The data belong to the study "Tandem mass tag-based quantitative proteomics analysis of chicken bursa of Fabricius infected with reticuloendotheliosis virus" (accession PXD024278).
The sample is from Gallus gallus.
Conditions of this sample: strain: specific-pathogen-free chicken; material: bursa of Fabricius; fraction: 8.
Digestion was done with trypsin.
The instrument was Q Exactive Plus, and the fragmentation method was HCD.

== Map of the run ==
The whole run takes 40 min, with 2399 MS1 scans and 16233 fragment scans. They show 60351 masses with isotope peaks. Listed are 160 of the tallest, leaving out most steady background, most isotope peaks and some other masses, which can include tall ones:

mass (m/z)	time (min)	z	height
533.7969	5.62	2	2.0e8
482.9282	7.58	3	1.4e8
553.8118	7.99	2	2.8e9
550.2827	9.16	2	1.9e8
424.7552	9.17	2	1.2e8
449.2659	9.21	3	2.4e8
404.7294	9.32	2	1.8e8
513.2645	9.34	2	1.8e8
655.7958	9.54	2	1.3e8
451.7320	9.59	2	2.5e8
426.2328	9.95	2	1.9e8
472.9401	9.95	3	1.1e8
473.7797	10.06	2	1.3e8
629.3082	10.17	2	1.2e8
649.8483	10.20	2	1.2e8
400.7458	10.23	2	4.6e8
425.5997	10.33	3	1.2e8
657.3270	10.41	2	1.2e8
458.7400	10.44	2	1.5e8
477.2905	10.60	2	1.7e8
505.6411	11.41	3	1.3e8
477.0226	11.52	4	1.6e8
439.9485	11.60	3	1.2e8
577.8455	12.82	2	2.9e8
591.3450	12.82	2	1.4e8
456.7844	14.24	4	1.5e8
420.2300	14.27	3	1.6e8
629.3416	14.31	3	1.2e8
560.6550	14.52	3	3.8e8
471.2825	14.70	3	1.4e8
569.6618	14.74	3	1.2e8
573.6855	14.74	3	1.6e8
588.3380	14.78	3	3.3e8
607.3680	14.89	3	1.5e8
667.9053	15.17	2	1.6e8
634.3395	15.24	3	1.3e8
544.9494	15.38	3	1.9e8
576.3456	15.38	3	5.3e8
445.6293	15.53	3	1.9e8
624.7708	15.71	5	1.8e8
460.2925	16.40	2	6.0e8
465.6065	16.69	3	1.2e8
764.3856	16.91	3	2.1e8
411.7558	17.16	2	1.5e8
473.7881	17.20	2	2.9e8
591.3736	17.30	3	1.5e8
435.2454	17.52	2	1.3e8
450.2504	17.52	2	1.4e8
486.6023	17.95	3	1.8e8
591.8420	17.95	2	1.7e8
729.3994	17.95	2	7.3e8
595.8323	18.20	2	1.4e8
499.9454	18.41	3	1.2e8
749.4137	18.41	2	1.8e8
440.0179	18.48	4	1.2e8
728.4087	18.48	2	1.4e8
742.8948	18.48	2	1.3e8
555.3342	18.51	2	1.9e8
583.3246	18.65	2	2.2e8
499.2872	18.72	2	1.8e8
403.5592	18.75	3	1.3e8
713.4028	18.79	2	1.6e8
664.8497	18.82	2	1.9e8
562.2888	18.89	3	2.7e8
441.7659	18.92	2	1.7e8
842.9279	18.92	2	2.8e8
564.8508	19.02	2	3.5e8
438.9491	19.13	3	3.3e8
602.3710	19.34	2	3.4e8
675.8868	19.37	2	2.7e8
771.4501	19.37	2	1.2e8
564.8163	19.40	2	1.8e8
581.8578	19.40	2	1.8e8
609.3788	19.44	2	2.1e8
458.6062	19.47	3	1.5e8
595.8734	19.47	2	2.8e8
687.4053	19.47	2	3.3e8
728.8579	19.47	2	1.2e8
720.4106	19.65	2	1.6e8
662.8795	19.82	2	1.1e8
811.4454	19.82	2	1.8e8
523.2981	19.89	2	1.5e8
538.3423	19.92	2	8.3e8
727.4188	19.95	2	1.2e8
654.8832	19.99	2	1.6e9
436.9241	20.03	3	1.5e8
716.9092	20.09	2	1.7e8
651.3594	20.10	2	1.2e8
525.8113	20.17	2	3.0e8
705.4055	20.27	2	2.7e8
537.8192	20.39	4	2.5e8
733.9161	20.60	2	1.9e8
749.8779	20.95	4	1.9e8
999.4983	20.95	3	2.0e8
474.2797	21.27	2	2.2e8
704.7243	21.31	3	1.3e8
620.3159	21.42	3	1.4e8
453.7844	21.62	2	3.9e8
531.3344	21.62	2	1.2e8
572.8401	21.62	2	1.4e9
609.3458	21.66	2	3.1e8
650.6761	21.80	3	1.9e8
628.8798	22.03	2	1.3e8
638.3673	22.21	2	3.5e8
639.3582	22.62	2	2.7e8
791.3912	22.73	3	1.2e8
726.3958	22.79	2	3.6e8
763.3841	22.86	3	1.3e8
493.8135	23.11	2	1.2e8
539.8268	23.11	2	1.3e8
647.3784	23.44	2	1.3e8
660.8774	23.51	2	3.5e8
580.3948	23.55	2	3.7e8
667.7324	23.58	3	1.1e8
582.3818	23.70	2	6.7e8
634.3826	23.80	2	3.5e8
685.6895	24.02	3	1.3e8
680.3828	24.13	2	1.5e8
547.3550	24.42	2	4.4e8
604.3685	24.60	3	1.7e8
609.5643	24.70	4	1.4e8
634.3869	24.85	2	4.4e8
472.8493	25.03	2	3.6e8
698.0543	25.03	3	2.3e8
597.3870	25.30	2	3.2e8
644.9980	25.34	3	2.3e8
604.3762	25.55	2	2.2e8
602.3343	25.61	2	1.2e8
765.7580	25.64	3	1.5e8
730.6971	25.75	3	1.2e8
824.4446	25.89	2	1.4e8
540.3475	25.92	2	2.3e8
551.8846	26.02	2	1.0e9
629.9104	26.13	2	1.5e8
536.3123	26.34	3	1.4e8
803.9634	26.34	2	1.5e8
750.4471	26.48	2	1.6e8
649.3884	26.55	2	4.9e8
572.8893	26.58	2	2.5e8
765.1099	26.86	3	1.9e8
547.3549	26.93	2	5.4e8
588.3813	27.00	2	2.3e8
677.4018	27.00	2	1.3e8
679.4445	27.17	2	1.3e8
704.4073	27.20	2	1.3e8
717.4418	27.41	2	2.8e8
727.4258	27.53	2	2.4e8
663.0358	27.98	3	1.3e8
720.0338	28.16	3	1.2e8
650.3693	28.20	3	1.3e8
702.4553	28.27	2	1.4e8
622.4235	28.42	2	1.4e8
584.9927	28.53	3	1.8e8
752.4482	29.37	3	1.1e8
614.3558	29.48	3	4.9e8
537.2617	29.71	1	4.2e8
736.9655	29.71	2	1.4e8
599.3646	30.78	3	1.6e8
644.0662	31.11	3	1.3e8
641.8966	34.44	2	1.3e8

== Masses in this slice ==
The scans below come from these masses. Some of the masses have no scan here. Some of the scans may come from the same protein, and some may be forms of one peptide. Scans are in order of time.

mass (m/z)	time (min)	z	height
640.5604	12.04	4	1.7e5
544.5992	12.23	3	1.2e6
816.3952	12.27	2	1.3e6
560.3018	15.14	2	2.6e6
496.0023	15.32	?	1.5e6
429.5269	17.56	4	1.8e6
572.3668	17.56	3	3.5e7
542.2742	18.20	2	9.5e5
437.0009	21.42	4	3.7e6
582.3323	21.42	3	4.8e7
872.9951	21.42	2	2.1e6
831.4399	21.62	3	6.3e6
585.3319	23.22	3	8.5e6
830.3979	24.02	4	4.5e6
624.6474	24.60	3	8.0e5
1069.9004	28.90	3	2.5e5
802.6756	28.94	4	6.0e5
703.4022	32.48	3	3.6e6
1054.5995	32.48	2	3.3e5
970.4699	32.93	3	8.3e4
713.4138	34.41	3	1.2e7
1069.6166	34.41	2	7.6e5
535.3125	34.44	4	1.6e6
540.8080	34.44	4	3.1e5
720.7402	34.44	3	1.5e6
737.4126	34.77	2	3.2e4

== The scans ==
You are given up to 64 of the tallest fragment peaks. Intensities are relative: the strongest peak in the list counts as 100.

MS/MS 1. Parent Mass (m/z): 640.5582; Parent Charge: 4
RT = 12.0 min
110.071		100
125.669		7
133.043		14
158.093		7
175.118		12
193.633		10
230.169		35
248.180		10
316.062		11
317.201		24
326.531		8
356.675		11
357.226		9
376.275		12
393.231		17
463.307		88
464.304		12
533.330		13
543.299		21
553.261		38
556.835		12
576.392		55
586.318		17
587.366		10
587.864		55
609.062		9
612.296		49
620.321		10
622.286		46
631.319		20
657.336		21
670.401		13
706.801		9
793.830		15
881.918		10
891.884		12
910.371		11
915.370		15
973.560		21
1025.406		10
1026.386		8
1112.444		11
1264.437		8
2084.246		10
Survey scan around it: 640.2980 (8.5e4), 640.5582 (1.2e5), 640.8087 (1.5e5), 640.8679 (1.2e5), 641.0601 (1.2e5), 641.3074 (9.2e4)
Explained peaks: 376.275 y1; 463.307 y2; 576.392 y3; 357.226 y4^2+; 973.560 y6; 317.201 b1; 543.299 b3; 657.336 b4; 793.830 b11^2+; 915.370 b13-17^2+; 110.071 immonium H; 133.043 immonium C(cam); 230.169 whole tag
Likeliest peptide: [TMT6plex]-SPENC[Carbamidomethyl]NQNM[Oxidation]HEPYHISK[TMT6plex]
Est. probability: 98%
Not ruled out: none found
Source protein: Serine/threonine-protein kinase 3 (STK3, A0A8V0YC14)

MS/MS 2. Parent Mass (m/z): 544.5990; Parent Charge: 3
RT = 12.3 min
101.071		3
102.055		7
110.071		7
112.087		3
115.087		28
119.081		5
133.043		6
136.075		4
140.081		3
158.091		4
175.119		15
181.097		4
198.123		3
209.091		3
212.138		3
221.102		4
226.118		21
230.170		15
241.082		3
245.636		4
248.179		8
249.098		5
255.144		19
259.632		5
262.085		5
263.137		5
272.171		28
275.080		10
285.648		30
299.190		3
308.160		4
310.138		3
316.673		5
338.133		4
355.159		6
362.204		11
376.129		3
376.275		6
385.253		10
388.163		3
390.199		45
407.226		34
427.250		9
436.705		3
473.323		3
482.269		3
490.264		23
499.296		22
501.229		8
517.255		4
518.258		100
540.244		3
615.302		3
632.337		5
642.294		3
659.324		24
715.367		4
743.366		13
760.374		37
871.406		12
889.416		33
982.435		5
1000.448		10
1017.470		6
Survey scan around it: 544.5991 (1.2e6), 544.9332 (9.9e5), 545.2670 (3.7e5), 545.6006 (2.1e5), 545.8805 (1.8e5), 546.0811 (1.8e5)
Explained peaks: 175.119 y1; 272.171 y2; 385.253 y3; 499.296 y4; 659.324 y5; 760.374 y6; 889.416 y7; 1017.470 y8; 390.199 b1; 518.258 b2; 615.302 b3; 743.366 b4; 158.091 y1-17; 255.144 y2-17; 482.269 y4-17; 642.294 y5-17; 871.406 y7-18; 1000.448 y8-17; 501.229 b2-17; 362.204 a1; 490.264 a2; 198.123 int. QP-28; 226.118 int. QP; 262.085 int. TC[Carbamidomethyl]; 275.080 int. C[Carbamidomethyl]N; 355.159 int. PQE; 376.129 int. TC[Carbamidomethyl]N; 388.163 int. C[Carbamidomethyl]NL; 101.071 immonium Q; 102.055 immonium E; 112.087 immonium R-17; 133.043 immonium C(cam); 230.170 whole tag
Likeliest peptide: [TMT6plex]-C[Carbamidomethyl]QPQETC[Carbamidomethyl]NLPR
Est. probability: 99%
Not ruled out: none found
Source protein: Fatty acid synthase (FASN, P12276)

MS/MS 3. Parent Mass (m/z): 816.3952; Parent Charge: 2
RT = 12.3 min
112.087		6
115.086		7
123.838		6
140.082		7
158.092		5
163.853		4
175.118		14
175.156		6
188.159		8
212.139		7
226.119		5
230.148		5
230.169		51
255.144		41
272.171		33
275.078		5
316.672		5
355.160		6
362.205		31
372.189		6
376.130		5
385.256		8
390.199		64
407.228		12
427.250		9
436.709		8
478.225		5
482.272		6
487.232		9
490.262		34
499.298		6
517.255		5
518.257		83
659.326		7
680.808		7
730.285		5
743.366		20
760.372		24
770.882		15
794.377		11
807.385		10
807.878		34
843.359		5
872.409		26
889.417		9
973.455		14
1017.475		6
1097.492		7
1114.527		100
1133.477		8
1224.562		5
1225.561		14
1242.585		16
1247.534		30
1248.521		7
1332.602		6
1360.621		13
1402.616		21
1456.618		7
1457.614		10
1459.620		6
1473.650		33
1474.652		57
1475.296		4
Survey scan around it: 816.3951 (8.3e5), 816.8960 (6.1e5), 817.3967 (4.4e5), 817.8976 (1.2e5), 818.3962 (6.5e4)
The same neutral mass as scan 2, in a different charge state and at about the same time. Shared peaks include that scan's y1, y2, y3, y4, y5, y6, y7 and y8.
Explained peaks: 175.118 y1; 272.171 y2; 385.256 y3; 499.298 y4; 659.326 y5; 760.372 y6; 889.417 y7; 1017.475 y8; 1114.527 y9; 1242.585 y10; 390.199 b1; 518.257 b2; 743.366 b4; 872.409 b5; 973.455 b6; 1133.477 b7; 1247.534 b8; 1360.621 b9; 158.092 y1-17; 255.144 y2-17; 482.272 y4-17; 1097.492 y9-17; 1225.561 y10-17; 362.205 a1; 490.262 a2; 807.385 parent-18^2+; 807.878 parent-17^2+; 226.119 int. QP; 275.078 int. C[Carbamidomethyl]N; 355.160 int. PQE; 376.130 int. TC[Carbamidomethyl]N; 730.285 int. PQETC[Carbamidomethyl]N; 112.087 immonium R-17; 230.169 whole tag
Likeliest peptide: [TMT6plex]-C[Carbamidomethyl]QPQETC[Carbamidomethyl]NLPR
Est. probability: 99%
Not ruled out: none found
Source protein: Fatty acid synthase (FASN, P12276)

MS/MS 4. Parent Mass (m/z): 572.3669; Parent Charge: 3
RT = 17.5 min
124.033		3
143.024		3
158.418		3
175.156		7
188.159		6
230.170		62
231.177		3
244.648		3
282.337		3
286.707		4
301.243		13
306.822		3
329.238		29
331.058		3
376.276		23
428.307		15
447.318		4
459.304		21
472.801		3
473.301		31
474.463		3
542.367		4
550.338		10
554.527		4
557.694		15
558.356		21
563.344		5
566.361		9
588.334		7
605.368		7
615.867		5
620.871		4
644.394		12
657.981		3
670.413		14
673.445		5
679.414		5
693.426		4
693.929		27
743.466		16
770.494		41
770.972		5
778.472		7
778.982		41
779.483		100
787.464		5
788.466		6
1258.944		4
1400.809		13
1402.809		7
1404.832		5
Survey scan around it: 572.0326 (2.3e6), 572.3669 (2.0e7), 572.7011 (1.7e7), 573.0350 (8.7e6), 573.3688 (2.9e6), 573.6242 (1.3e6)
Explained peaks: 376.276 y1; 286.707 y3^2+; 673.445 y4; 770.494 y5; 644.394 y7^2+; 693.929 y8^2+; 329.238 b1; 428.307 b2; 588.334 b3; 473.301 b4^2+; 620.871 b7^2+; 670.413 b8^2+; 563.344 b6-18^2+; 301.243 a1; 566.361 parent-18^3+; 230.170 whole tag
Likeliest peptide: [TMT6plex]-VVC[Carbamidomethyl]K[TMT6plex]PTPVK[TMT6plex]
Est. probability: 99%
Not ruled out: none found
Source protein: Fatty acid synthase (FASN, P12276)

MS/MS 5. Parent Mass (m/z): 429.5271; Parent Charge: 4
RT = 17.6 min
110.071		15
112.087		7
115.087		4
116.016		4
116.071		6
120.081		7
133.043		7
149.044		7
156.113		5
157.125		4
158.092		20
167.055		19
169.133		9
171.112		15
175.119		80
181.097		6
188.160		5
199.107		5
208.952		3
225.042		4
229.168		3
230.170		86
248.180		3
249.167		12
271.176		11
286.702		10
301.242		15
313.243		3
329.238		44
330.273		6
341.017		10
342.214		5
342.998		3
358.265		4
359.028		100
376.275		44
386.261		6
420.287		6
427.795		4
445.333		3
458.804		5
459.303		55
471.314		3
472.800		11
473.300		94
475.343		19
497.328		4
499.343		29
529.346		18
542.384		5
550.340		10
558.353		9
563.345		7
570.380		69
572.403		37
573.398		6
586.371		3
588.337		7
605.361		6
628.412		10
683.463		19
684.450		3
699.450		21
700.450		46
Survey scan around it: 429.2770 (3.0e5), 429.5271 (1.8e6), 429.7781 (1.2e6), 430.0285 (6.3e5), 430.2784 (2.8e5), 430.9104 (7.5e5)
The same neutral mass as scan 4, at another charge and at about the same time. Recurring here: scan 4's b1, b3, b4^2+, y1 and y3^2+.
Explained peaks: 376.275 y1; 475.343 y2; 286.702 y3^2+; 329.238 b1; 588.337 b3; 473.300 b4^2+; 358.265 y1-18; 563.345 b6-18^2+; 301.242 a1; 133.043 immonium C(cam); 230.170 whole tag
Likeliest peptide: [TMT6plex]-VVC[Carbamidomethyl]K[TMT6plex]PTPVK[TMT6plex]
Est. probability: 99%
Not ruled out: none found
Source protein: Fatty acid synthase (FASN, P12276)

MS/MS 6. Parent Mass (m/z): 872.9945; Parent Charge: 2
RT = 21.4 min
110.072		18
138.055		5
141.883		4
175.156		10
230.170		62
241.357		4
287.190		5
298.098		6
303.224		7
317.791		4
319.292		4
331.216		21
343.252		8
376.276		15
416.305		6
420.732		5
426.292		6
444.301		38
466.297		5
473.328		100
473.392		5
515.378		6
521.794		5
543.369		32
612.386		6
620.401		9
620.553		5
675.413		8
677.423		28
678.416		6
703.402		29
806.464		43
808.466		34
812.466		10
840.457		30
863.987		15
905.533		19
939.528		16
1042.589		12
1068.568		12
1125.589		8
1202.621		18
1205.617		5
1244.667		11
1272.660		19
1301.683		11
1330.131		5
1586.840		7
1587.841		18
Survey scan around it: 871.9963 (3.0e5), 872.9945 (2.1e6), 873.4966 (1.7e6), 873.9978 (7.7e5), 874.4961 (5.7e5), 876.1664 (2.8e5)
Explained peaks: 376.276 y1; 473.328 y2; 620.401 y3; 677.423 y4; 806.464 y5; 905.533 y6; 1042.589 y7; 521.794 y7^2+; 1202.621 y8; 1301.683 y9; 331.216 b1; 444.301 b2; 543.369 b3; 703.402 b4; 840.457 b5; 420.732 b5^2+; 939.528 b6; 1068.568 b7; 1125.589 b8; 1272.660 b9; 426.292 b2-18; 303.224 a1; 416.305 a2; 515.378 a3; 812.466 a5; 1244.667 a9; 863.987 parent-18^2+; 298.098 int. C[Carbamidomethyl]H; 110.072 immonium H; 230.170 whole tag
Likeliest peptide: [TMT6plex]-TIVC[Carbamidomethyl]HVEGFPK[TMT6plex]
Est. probability: 99%
Not ruled out: none found
Source protein: CD166 antigen (ALCAM, P42292)

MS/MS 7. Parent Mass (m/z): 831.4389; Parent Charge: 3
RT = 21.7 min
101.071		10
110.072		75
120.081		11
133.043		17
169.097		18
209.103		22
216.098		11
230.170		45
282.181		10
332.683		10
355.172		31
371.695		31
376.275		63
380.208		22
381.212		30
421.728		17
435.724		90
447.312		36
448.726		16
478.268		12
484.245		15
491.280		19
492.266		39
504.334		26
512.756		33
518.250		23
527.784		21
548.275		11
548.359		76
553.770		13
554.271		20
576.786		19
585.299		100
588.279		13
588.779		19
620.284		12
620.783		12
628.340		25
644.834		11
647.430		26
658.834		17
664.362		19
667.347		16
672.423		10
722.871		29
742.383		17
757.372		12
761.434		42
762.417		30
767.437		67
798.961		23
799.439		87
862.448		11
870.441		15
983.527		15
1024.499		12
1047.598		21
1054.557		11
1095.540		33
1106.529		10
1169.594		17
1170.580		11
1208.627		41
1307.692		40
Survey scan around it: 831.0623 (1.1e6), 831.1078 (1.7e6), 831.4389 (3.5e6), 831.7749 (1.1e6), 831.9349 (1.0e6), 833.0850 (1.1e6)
Explained peaks: 376.275 y1; 447.312 y2; 548.359 y3; 647.430 y4; 1047.598 y8; 491.280 b2; 628.340 b3; 742.383 b4; 371.695 b4^2+; 870.441 b5; 435.724 b5^2+; 983.527 b6; 492.266 b6^2+; 1054.557 b7; 527.784 b7^2+; 1169.594 b8; 585.299 b8^2+; 658.834 b9^2+; 576.786 b8-17^2+; 757.372 b11-18^2+; 216.098 int. QS; 101.071 immonium Q; 110.072 immonium H; 120.081 immonium F; 230.170 whole tag
Likeliest peptide: [TMT6plex]-NFHNQLADFQSQANVTAK[TMT6plex] picked at isotope +1
Est. probability: 90%
Not ruled out: none found
Source protein: Fatty acid synthase (FASN, P12276)

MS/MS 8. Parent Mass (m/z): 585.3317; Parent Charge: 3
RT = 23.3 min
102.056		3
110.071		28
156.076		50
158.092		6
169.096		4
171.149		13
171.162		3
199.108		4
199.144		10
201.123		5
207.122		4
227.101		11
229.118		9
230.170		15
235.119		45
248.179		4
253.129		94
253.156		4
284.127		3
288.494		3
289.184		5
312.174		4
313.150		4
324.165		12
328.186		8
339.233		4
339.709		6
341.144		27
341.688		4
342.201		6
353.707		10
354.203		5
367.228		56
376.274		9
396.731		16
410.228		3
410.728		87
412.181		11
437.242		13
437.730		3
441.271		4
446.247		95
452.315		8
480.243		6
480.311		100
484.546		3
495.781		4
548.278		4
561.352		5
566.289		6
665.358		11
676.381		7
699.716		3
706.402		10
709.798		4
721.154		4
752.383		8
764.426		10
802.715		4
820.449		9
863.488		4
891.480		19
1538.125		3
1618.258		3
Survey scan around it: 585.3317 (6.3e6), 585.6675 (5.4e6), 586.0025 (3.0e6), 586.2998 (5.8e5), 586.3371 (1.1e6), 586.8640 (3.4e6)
Explained peaks: 156.076 y1; 253.129 y2; 324.165 y3; 566.289 y5; 665.358 y6; 764.426 y7; 863.488 y8; 367.228 b1; 480.311 b2; 289.184 b3^2+; 706.402 b4; 353.707 b4^2+; 820.449 b5; 410.728 b5^2+; 891.480 b6; 446.247 b6^2+; 495.781 b7^2+; 235.119 y2-18; 548.278 y5-18; 437.242 b6-18^2+; 437.730 b6-17^2+; 339.233 a1; 452.315 a2; 169.096 int. AP; 171.149 int. VV-28; 199.108 int. PE-28; 199.144 int. VV; 201.123 int. VE-28; 227.101 int. PE; 229.118 int. VE; 328.186 int. VVE; 341.144 int. PEN; 342.201 int. VEI; 412.181 int. PENA; 441.271 int. VVEI; 102.056 immonium E; 110.071 immonium H; 230.170 whole tag
Likeliest peptide: [TMT6plex]-HIPENAVVVEIAPH
Est. probability: 99%
Not ruled out: none found
Source protein: Fatty acid synthase (FASN, P12276)

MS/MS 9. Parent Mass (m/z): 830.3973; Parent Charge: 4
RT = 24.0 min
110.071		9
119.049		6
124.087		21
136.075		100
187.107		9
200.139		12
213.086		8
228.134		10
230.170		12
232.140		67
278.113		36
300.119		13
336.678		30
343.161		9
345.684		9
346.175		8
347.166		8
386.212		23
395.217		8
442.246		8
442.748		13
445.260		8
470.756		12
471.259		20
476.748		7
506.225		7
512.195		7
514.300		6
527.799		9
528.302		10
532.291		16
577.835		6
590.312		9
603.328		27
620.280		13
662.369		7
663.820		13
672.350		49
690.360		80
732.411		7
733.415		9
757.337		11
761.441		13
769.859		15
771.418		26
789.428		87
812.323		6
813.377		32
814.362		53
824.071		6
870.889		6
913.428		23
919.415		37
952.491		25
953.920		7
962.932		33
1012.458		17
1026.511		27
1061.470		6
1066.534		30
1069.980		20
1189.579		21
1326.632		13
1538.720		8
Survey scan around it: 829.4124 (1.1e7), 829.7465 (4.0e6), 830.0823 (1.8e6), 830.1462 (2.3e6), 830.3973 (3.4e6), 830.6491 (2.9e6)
Explained peaks: 232.140 y2; 347.166 y3; 620.280 y5; 757.337 y6; 814.362 y7; 913.428 y8; 1026.511 y9; 1189.579 y10; 1326.632 y11; 663.820 y11^2+; 1538.720 y13; 769.859 y13^2+; 813.377 y14^2+; 870.889 y15^2+; 919.415 y16^2+; 962.932 y17^2+; 1012.458 y18^2+; 1069.980 y19^2+; 445.260 b3; 532.291 b4; 603.328 b5; 690.360 b6; 789.428 b7; 952.491 b8; 1066.534 b9; 953.920 y17-18^2+; 1061.470 y19-17^2+; 672.350 b6-18; 771.418 b7-18; 662.369 a6; 187.107 int. SV; 200.139 int. NI-28; 213.086 int. PD; 228.134 int. NI; 278.113 int. YN; 300.119 int. SPD; 343.161 int. NID; 506.225 int. YNID; 512.195 int. PDSPD; 110.071 immonium H; 136.075 immonium Y; 230.170 whole tag
Likeliest peptide: [TMT6plex]-GSASASVYNIDVSPDSPDHYLVGHC[Carbamidomethyl]IDGR picked at isotope +1
Est. probability: 99%
Not ruled out: none found
Source protein: Fatty acid synthase (FASN, P12276)

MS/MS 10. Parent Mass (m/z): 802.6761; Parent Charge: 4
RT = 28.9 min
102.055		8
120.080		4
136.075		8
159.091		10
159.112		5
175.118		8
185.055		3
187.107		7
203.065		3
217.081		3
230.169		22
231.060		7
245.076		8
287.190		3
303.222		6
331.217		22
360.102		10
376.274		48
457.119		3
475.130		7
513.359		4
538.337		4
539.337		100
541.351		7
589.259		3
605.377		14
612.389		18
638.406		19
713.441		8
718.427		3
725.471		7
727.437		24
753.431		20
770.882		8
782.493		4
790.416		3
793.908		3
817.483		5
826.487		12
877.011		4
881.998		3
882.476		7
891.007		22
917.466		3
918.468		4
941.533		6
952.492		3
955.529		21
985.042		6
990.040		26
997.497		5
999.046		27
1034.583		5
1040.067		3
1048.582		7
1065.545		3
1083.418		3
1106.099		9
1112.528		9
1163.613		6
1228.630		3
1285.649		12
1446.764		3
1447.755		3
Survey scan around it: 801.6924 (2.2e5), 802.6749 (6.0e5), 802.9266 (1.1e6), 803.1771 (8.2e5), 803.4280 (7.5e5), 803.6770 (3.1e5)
Explained peaks: 376.274 y1; 539.337 y2; 638.406 y3; 753.431 y4; 882.476 y5; 997.497 y6; 1112.528 y7; 331.217 b1; 541.351 b3; 612.389 b4; 725.471 b5; 782.493 b6; 605.377 b10^2+; 727.437 b12^2+; 826.487 b14^2+; 891.007 b15^2+; 955.529 b16^2+; 999.046 b17^2+; 1048.582 b18^2+; 1106.099 b19^2+; 1163.613 b20^2+; 1285.649 b22^2+; 718.427 b12-18^2+; 817.483 b14-18^2+; 881.998 b15-18^2+; 990.040 b17-18^2+; 1040.067 b18-17^2+; 303.222 a1; 513.359 a3; 159.112 int. SV-28; 187.107 int. SV; 203.065 int. DD-28; 217.081 int. ES; 231.060 int. DD; 245.076 int. DE; 360.102 int. DDE; 475.130 int. DDED; 102.055 immonium E; 120.080 immonium F; 136.075 immonium Y; 230.169 whole tag
Likeliest peptide: [TMT6plex]-TPIAIGTGIRPFPTEESVDDEDVYK[TMT6plex]
Est. probability: 99%
Not ruled out: none found
Source protein: Vav 3 guanine nucleotide exchange factor (VAV3, A0A8V0Y6W5)

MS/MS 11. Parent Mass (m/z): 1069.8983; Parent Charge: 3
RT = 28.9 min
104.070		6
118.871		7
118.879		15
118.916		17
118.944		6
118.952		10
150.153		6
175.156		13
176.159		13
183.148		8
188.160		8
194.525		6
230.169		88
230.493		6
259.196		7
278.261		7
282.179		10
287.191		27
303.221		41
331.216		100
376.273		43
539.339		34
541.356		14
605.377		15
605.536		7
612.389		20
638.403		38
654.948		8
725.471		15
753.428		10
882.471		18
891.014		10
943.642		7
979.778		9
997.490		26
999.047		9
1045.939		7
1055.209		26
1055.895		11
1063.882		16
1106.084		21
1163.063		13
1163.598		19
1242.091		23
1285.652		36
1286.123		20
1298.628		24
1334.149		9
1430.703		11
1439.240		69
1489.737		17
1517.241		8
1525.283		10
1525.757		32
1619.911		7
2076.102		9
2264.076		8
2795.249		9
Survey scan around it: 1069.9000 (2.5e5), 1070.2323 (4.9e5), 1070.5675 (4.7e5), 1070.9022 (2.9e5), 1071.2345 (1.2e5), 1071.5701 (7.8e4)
Same neutral mass as scan 10, in a different charge state and at about the same time. Shared peaks include scan 10's b20^2+, b22^2+, y1, y2, y3, y4, y5 and y6.
Explained peaks: 376.273 y1; 539.339 y2; 638.403 y3; 753.428 y4; 882.471 y5; 997.490 y6; 1298.628 y9; 1163.063 y18^2+; 1242.091 y20^2+; 1334.149 y22^2+; 1439.240 y24^2+; 331.216 b1; 541.356 b3; 612.389 b4; 725.471 b5; 605.377 b10^2+; 891.014 b15^2+; 999.047 b17^2+; 1106.084 b19^2+; 1163.598 b20^2+; 1285.652 b22^2+; 1430.703 y24-17^2+; 303.221 a1; 1063.882 parent-18^3+; 282.179 int. PIA; 230.169 whole tag
Likeliest peptide: [TMT6plex]-TPIAIGTGIRPFPTEESVDDEDVYK[TMT6plex]
Est. probability: 99%
Not ruled out: none found
Source protein: Vav 3 guanine nucleotide exchange factor (VAV3, A0A8V0Y6W5)

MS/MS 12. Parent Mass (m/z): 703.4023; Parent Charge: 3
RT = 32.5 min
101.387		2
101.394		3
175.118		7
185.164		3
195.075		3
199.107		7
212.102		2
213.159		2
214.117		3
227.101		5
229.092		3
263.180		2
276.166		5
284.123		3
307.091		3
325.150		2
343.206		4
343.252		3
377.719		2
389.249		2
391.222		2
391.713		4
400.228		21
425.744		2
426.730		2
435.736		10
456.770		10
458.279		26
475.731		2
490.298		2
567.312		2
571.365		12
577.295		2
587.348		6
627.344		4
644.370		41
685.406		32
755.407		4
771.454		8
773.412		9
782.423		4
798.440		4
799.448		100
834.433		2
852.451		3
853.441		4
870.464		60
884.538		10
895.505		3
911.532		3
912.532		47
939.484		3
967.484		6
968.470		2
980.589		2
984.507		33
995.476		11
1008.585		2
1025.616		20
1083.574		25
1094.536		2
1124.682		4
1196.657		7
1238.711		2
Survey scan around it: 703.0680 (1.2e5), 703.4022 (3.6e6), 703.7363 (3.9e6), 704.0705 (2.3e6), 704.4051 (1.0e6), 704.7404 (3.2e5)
Explained peaks: 175.118 y1; 276.166 y2; 389.249 y3; 490.298 y4; 587.348 y5; 644.370 y6; 773.412 y7; 870.464 y8; 435.736 y8^2+; 984.507 y9; 1083.574 y10; 1196.657 y11; 343.252 b1; 458.279 b2; 571.365 b3; 685.406 b4; 799.448 b5; 912.532 b6; 1025.616 b7; 1124.682 b8; 627.344 y6-17; 755.407 y7-18; 852.451 y8-18; 853.441 y8-17; 426.730 y8-18^2+; 967.484 y9-17; 782.423 b5-17; 895.505 b6-17; 1008.585 b7-17; 771.454 a5; 884.538 a6; 185.164 int. LV-28; 199.107 int. PT; 212.102 int. NP; 213.159 int. LV; 214.117 int. VN; 227.101 int. PE; 229.092 int. NN; 284.123 int. PEG
Likeliest peptide: [TMT6plex]-LDLNNLLVNPEGPTITR
Est. probability: 99%
Not ruled out: none found
Source protein: Fatty acid synthase (FASN, P12276)

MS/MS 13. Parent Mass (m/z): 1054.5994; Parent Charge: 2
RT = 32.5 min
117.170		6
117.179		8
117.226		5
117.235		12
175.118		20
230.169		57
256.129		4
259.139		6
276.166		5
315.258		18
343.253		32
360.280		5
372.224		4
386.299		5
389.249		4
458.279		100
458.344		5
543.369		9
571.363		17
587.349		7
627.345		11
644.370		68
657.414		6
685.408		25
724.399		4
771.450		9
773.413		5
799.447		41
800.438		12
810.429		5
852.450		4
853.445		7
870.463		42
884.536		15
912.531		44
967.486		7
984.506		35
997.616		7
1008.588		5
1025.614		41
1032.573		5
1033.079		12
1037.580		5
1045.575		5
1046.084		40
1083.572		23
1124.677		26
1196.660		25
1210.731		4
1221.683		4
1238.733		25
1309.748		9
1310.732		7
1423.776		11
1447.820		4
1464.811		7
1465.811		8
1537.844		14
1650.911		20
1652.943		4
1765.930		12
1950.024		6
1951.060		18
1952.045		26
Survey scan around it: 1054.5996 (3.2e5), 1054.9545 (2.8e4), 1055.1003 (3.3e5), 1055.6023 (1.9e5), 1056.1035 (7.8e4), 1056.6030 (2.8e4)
The same neutral mass as scan 12, at another charge and at about the same time. The peaks in common include scan 12's y3, y5, y6, y7, y8, y9, y10 and y11.
Explained peaks: 175.118 y1; 276.166 y2; 389.249 y3; 587.349 y5; 644.370 y6; 773.413 y7; 870.463 y8; 984.506 y9; 1083.572 y10; 1196.660 y11; 1309.748 y12; 1423.776 y13; 1650.911 y15; 1765.930 y16; 343.253 b1; 458.279 b2; 571.363 b3; 685.408 b4; 799.447 b5; 912.531 b6; 1025.614 b7; 1124.677 b8; 1238.733 b9; 1464.811 b11; 259.139 y2-17; 372.224 y3-17; 627.345 y6-17; 852.450 y8-18; 853.445 y8-17; 967.486 y9-17; 1008.588 b7-17; 315.258 a1; 543.369 a3; 657.414 a4; 771.450 a5; 884.536 a6; 997.616 a7; 1210.731 a9; 1046.084 parent-17^2+; 256.129 int. GPT; 230.169 whole tag; 1465.811 b11 isotope
Likeliest peptide: [TMT6plex]-LDLNNLLVNPEGPTITR
Est. probability: 99%
Not ruled out: none found
Source protein: Fatty acid synthase (FASN, P12276)

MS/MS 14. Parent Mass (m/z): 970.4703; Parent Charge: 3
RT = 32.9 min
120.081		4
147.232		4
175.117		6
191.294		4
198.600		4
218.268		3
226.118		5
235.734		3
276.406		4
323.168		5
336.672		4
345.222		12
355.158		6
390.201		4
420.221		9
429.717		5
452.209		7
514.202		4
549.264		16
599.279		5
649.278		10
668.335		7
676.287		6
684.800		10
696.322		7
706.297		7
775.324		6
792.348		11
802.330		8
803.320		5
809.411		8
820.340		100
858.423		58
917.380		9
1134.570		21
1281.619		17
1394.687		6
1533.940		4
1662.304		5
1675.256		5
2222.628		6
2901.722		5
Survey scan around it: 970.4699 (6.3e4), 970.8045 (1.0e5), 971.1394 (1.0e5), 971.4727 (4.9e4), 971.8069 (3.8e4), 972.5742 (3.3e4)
Explained peaks: 175.117 y1; 345.222 y3; 858.423 y8; 429.717 y8^2+; 1134.570 y10; 390.201 b1; 649.278 b4; 706.297 b5; 820.340 b6; 802.330 b6-18; 803.320 b6-17; 792.348 a6; 226.118 int. PQ; 323.168 int. PPQ; 355.158 int. PQE; 420.221 int. PPPQ; 452.209 int. PPQE; 549.264 int. PPPQE; 599.279 int. PPQEF; 120.081 immonium F
Likeliest peptide: [TMT6plex]-C[Carbamidomethyl]SGN[Deamidated]GNPPPQEFLFYIPGETEGIR
Est. probability: 85%
Not ruled out: anything else (prob. 15%)
Source protein: CD166 antigen (ALCAM, P42292)

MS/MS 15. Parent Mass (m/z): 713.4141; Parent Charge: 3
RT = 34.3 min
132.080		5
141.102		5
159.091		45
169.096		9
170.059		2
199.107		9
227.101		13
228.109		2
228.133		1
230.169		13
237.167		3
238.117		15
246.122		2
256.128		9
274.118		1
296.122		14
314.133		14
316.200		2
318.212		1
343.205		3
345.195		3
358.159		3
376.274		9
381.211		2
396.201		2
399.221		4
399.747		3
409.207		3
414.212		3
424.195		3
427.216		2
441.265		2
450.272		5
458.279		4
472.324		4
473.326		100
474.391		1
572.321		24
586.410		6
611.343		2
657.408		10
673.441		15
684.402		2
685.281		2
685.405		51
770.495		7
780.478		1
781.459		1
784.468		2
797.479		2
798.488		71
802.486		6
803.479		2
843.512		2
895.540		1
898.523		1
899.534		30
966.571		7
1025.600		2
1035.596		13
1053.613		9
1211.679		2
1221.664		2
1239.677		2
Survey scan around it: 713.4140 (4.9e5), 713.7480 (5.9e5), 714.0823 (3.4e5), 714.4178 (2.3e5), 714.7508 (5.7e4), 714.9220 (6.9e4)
Explained peaks: 376.274 y1; 473.326 y2; 237.167 y2^2+; 586.410 y3; 673.441 y4; 802.486 y5; 899.534 y6; 450.272 y6^2+; 345.195 b1; 458.279 b2; 572.321 b3; 685.405 b4; 798.488 b5; 895.540 b6; 966.571 b7; 1053.613 b8; 1239.677 b9; 784.468 y5-18; 441.265 y6-18^2+; 780.478 b5-18; 781.459 b5-17; 1035.596 b8-18; 657.408 a4; 770.495 a5; 141.102 int. PA-28; 169.096 int. PA; 199.107 int. PE-28; 227.101 int. PE; 228.133 int. LN; 238.117 int. PAS-18; 246.122 int. SW-28; 256.128 int. PAS; 274.118 int. SW; 296.122 int. PES-18; 314.133 int. PES; 427.216 int. PESL; 159.091 immonium W; 230.169 whole tag
Likeliest peptide: [TMT6plex]-DLNLLPASWPESLPK[TMT6plex]
Est. probability: 99%
Not ruled out: none found
Source protein: Prostaglandin reductase 1 (PTGR1, A0A8V0XV85)

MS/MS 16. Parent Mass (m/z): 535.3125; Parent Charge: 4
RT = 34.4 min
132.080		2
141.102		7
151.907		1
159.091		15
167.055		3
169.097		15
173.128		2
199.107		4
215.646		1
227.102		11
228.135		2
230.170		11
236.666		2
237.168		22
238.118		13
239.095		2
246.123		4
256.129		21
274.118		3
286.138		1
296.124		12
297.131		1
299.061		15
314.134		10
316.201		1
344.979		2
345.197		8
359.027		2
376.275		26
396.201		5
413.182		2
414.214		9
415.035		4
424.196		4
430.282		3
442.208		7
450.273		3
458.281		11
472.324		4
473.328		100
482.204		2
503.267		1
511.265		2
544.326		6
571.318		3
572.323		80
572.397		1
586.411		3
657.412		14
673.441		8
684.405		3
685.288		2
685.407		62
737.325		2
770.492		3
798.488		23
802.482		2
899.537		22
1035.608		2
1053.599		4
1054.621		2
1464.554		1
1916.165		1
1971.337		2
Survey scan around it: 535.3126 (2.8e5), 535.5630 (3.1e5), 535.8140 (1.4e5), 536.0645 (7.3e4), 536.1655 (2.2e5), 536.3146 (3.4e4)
The same neutral mass as scan 15, in a different charge state and at about the same time. The peaks in common include scan 15's y1, y2, y2^2+, y3, y4, y5, y6 and y6^2+.
Explained peaks: 376.275 y1; 473.328 y2; 237.168 y2^2+; 586.411 y3; 673.441 y4; 802.482 y5; 899.537 y6; 450.273 y6^2+; 345.197 b1; 458.281 b2; 572.323 b3; 685.407 b4; 798.488 b5; 1035.608 b8-18; 430.282 a2; 544.326 a3; 657.412 a4; 770.492 a5; 141.102 int. PA-28; 169.097 int. PA; 199.107 int. PE-28; 227.102 int. PE; 228.135 int. LN; 238.118 int. PAS-18; 246.123 int. SW-28; 256.129 int. PAS; 274.118 int. SW; 296.124 int. PES-18; 314.134 int. PES; 413.182 int. WPE; 442.208 int. PASW; 159.091 immonium W; 230.170 whole tag
Likeliest peptide: [TMT6plex]-DLNLLPASWPESLPK[TMT6plex]
Est. probability: 99%
Not ruled out: none found
Source protein: Prostaglandin reductase 1 (PTGR1, A0A8V0XV85)

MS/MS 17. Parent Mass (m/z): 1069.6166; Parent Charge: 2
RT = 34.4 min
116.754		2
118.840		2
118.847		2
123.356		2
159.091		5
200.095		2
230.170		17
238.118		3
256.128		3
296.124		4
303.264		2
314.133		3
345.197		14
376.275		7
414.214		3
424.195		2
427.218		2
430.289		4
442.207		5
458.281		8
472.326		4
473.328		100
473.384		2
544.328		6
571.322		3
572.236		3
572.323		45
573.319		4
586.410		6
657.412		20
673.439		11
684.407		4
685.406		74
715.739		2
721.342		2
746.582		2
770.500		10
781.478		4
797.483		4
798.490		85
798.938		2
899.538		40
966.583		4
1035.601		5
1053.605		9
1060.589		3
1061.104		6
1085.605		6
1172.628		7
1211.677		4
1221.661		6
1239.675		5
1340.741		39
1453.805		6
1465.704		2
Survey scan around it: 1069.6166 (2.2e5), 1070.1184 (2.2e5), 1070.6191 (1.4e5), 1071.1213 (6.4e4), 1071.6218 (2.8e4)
The same neutral mass as scan 15, in a different charge state and at about the same time. Shared peaks include that scan's b7, b8, b9, y1, y2, y3, y4 and y6.
Explained peaks: 376.275 y1; 473.328 y2; 586.410 y3; 673.439 y4; 899.538 y6; 1085.605 y7; 1340.741 y10; 1453.805 y11; 345.197 b1; 458.281 b2; 572.323 b3; 685.406 b4; 798.490 b5; 966.583 b7; 1053.605 b8; 1239.675 b9; 1035.601 b8-18; 430.289 a2; 544.328 a3; 657.412 a4; 770.500 a5; 1061.104 parent-17^2+; 238.118 int. PAS-18; 256.128 int. PAS; 296.124 int. PES-18; 314.133 int. PES; 427.218 int. PESL; 442.207 int. PASW; 159.091 immonium W; 230.170 whole tag
Likeliest peptide: [TMT6plex]-DLNLLPASWPESLPK[TMT6plex]
Est. probability: 99%
Not ruled out: none found
Source protein: Prostaglandin reductase 1 (PTGR1, A0A8V0XV85)

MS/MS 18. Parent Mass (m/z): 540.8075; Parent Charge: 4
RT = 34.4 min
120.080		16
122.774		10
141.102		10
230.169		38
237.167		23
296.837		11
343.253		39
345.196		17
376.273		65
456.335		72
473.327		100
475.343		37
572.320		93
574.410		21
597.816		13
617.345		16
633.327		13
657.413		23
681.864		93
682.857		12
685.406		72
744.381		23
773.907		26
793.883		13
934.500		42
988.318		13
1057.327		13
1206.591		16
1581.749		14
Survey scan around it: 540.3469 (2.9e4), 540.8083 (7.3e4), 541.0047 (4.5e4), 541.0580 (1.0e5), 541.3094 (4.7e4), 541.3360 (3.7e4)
Compared with scan 16, this peptide measures about 21.98 Da heavier. The peaks in common include scan 16's b1, b3, b4, y1, y2 and y2^2+.
Explained peaks: 376.273 y1; 473.327 y2; 237.167 y2^2+; 597.816 y8^2+; 633.327 y9^2+; 681.864 y10^2+; 345.196 b1; 572.320 b3; 685.406 b4; 657.413 a4; 230.169 whole tag
Likeliest peptide: [TMT6plex]-DLNLLPASWPESLPK[TMT6plex] with a sodium ion in place of a proton (+21.982 Da) (unlocalised)
Est. probability: 90%
Not ruled out: none found
Source protein: Prostaglandin reductase 1 (PTGR1, A0A8V0XV85)

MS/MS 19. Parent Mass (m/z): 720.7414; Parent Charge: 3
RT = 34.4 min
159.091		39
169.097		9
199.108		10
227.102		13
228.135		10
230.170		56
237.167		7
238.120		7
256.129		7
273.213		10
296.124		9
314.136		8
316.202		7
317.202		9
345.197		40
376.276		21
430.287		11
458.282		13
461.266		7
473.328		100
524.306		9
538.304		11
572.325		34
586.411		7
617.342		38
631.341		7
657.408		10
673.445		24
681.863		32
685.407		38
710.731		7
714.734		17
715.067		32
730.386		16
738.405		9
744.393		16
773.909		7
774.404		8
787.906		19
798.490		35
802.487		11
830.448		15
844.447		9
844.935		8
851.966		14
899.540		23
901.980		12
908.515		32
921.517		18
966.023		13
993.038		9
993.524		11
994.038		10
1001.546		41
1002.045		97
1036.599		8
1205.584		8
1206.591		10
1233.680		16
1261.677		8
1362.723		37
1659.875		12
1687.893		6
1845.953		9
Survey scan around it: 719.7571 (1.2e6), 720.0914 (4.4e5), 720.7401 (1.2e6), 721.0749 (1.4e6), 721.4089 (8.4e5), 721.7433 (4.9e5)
Same neutral mass as scan 18, at another charge and at about the same time. The peaks in common include scan 18's b1, b3, b4, y1, y2, y2^2+ and y10^2+.
Explained peaks: 376.276 y1; 473.328 y2; 237.167 y2^2+; 586.411 y3; 673.445 y4; 921.517 y6; 461.266 y6^2+; 1362.723 y10; 681.863 y10^2+; 738.405 y11^2+; 851.966 y13^2+; 908.515 y14^2+; 345.197 b1; 458.282 b2; 572.325 b3; 685.407 b4; 798.490 b5; 1687.893 b13; 1036.599 b8-17; 317.202 a1; 430.287 a2; 657.408 a4; 714.734 parent-18^3+; 715.067 parent-17^3+; 169.097 int. PA; 228.135 int. LN; 238.120 int. PAS-18; 256.129 int. PAS; 159.091 immonium W; 230.170 whole tag
Likeliest peptide: [TMT6plex]-DLNLLPASWPESLPK[TMT6plex] with a sodium ion in place of a proton (+21.982 Da); the site is not settled
Est. probability: 90%
Not ruled out: none found
Source protein: Prostaglandin reductase 1 (PTGR1, A0A8V0XV85)

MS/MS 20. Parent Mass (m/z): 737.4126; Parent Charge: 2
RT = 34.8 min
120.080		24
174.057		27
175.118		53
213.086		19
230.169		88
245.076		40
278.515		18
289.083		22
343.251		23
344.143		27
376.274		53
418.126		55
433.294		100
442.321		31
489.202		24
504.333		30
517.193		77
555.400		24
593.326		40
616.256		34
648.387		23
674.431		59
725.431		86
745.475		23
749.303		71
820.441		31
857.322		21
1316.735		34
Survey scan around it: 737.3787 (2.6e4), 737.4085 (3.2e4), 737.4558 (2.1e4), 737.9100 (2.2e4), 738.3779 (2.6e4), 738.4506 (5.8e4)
Explained peaks: 376.274 y1; 433.294 y2; 504.333 y3; 674.431 y5; 745.475 y6; 174.057 b1; 418.126 b3; 517.193 b4; 616.256 b5; 489.202 a4; 344.143 int. EDV; 230.169 whole tag
Likeliest peptide: [Acetyl]-MEDVVIAGIAGK[TMT6plex]
Est. probability: 99%
Not ruled out: none found
Source protein: Fatty acid synthase (FASN, P12276)

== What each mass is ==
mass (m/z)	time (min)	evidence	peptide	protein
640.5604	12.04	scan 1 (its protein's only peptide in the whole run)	[TMT6plex]-SPENC[Carbamidomethyl]NQNM[Oxidation]HEPYHISK[TMT6plex]	STK3 (rests on one peptide)
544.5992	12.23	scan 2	[TMT6plex]-C[Carbamidomethyl]QPQETC[Carbamidomethyl]NLPR	FASN
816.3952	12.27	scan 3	[TMT6plex]-C[Carbamidomethyl]QPQETC[Carbamidomethyl]NLPR	FASN
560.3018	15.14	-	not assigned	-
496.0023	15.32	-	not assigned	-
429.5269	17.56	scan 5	[TMT6plex]-VVC[Carbamidomethyl]K[TMT6plex]PTPVK[TMT6plex]	FASN
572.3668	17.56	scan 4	[TMT6plex]-VVC[Carbamidomethyl]K[TMT6plex]PTPVK[TMT6plex]	FASN
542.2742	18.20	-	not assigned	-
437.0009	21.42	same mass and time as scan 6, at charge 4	[TMT6plex]-TIVC[Carbamidomethyl]HVEGFPK[TMT6plex]	ALCAM
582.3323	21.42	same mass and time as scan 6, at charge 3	[TMT6plex]-TIVC[Carbamidomethyl]HVEGFPK[TMT6plex]	ALCAM
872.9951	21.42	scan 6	[TMT6plex]-TIVC[Carbamidomethyl]HVEGFPK[TMT6plex]	ALCAM
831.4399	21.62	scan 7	[TMT6plex]-NFHNQLADFQSQANVTAK[TMT6plex] picked at isotope +1	FASN
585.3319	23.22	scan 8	[TMT6plex]-HIPENAVVVEIAPH	FASN
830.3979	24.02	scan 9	[TMT6plex]-GSASASVYNIDVSPDSPDHYLVGHC[Carbamidomethyl]IDGR picked at isotope +1	FASN
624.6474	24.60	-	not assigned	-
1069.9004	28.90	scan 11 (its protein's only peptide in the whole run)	[TMT6plex]-TPIAIGTGIRPFPTEESVDDEDVYK[TMT6plex]	VAV3 (rests on one peptide)
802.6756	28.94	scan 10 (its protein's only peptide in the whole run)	[TMT6plex]-TPIAIGTGIRPFPTEESVDDEDVYK[TMT6plex]	VAV3 (rests on one peptide)
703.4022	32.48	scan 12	[TMT6plex]-LDLNNLLVNPEGPTITR	FASN
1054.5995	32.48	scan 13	[TMT6plex]-LDLNNLLVNPEGPTITR	FASN
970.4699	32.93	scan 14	[TMT6plex]-C[Carbamidomethyl]SGN[Deamidated]GNPPPQEFLFYIPGETEGIR	ALCAM
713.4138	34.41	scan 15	[TMT6plex]-DLNLLPASWPESLPK[TMT6plex]	PTGR1
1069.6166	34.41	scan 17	[TMT6plex]-DLNLLPASWPESLPK[TMT6plex]	PTGR1
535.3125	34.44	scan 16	[TMT6plex]-DLNLLPASWPESLPK[TMT6plex]	PTGR1
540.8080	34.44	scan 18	[TMT6plex]-DLNLLPASWPESLPK[TMT6plex] plus a sodium ion in place of a proton (+21.982 Da), site not determined	PTGR1
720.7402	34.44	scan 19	[TMT6plex]-DLNLLPASWPESLPK[TMT6plex] + a sodium ion in place of a proton (+21.982 Da) (site open)	PTGR1
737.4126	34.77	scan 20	[Acetyl]-MEDVVIAGIAGK[TMT6plex]	FASN

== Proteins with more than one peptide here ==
- Scans 2, 3, 4, 5, 7, 8, 9, 12, 13 and 20: 7 peptides of Fatty acid synthase (FASN, P12276). These scans cover residues 1-12, 376-384, 411-421, 750-763, 855-883, 968-985 and 2218-2234 of its 2512 residues.
- Scans 6 and 14: 2 peptides of CD166 antigen (ALCAM, P42292). These scans cover residues 276-299 and 437-447 of its 588 residues.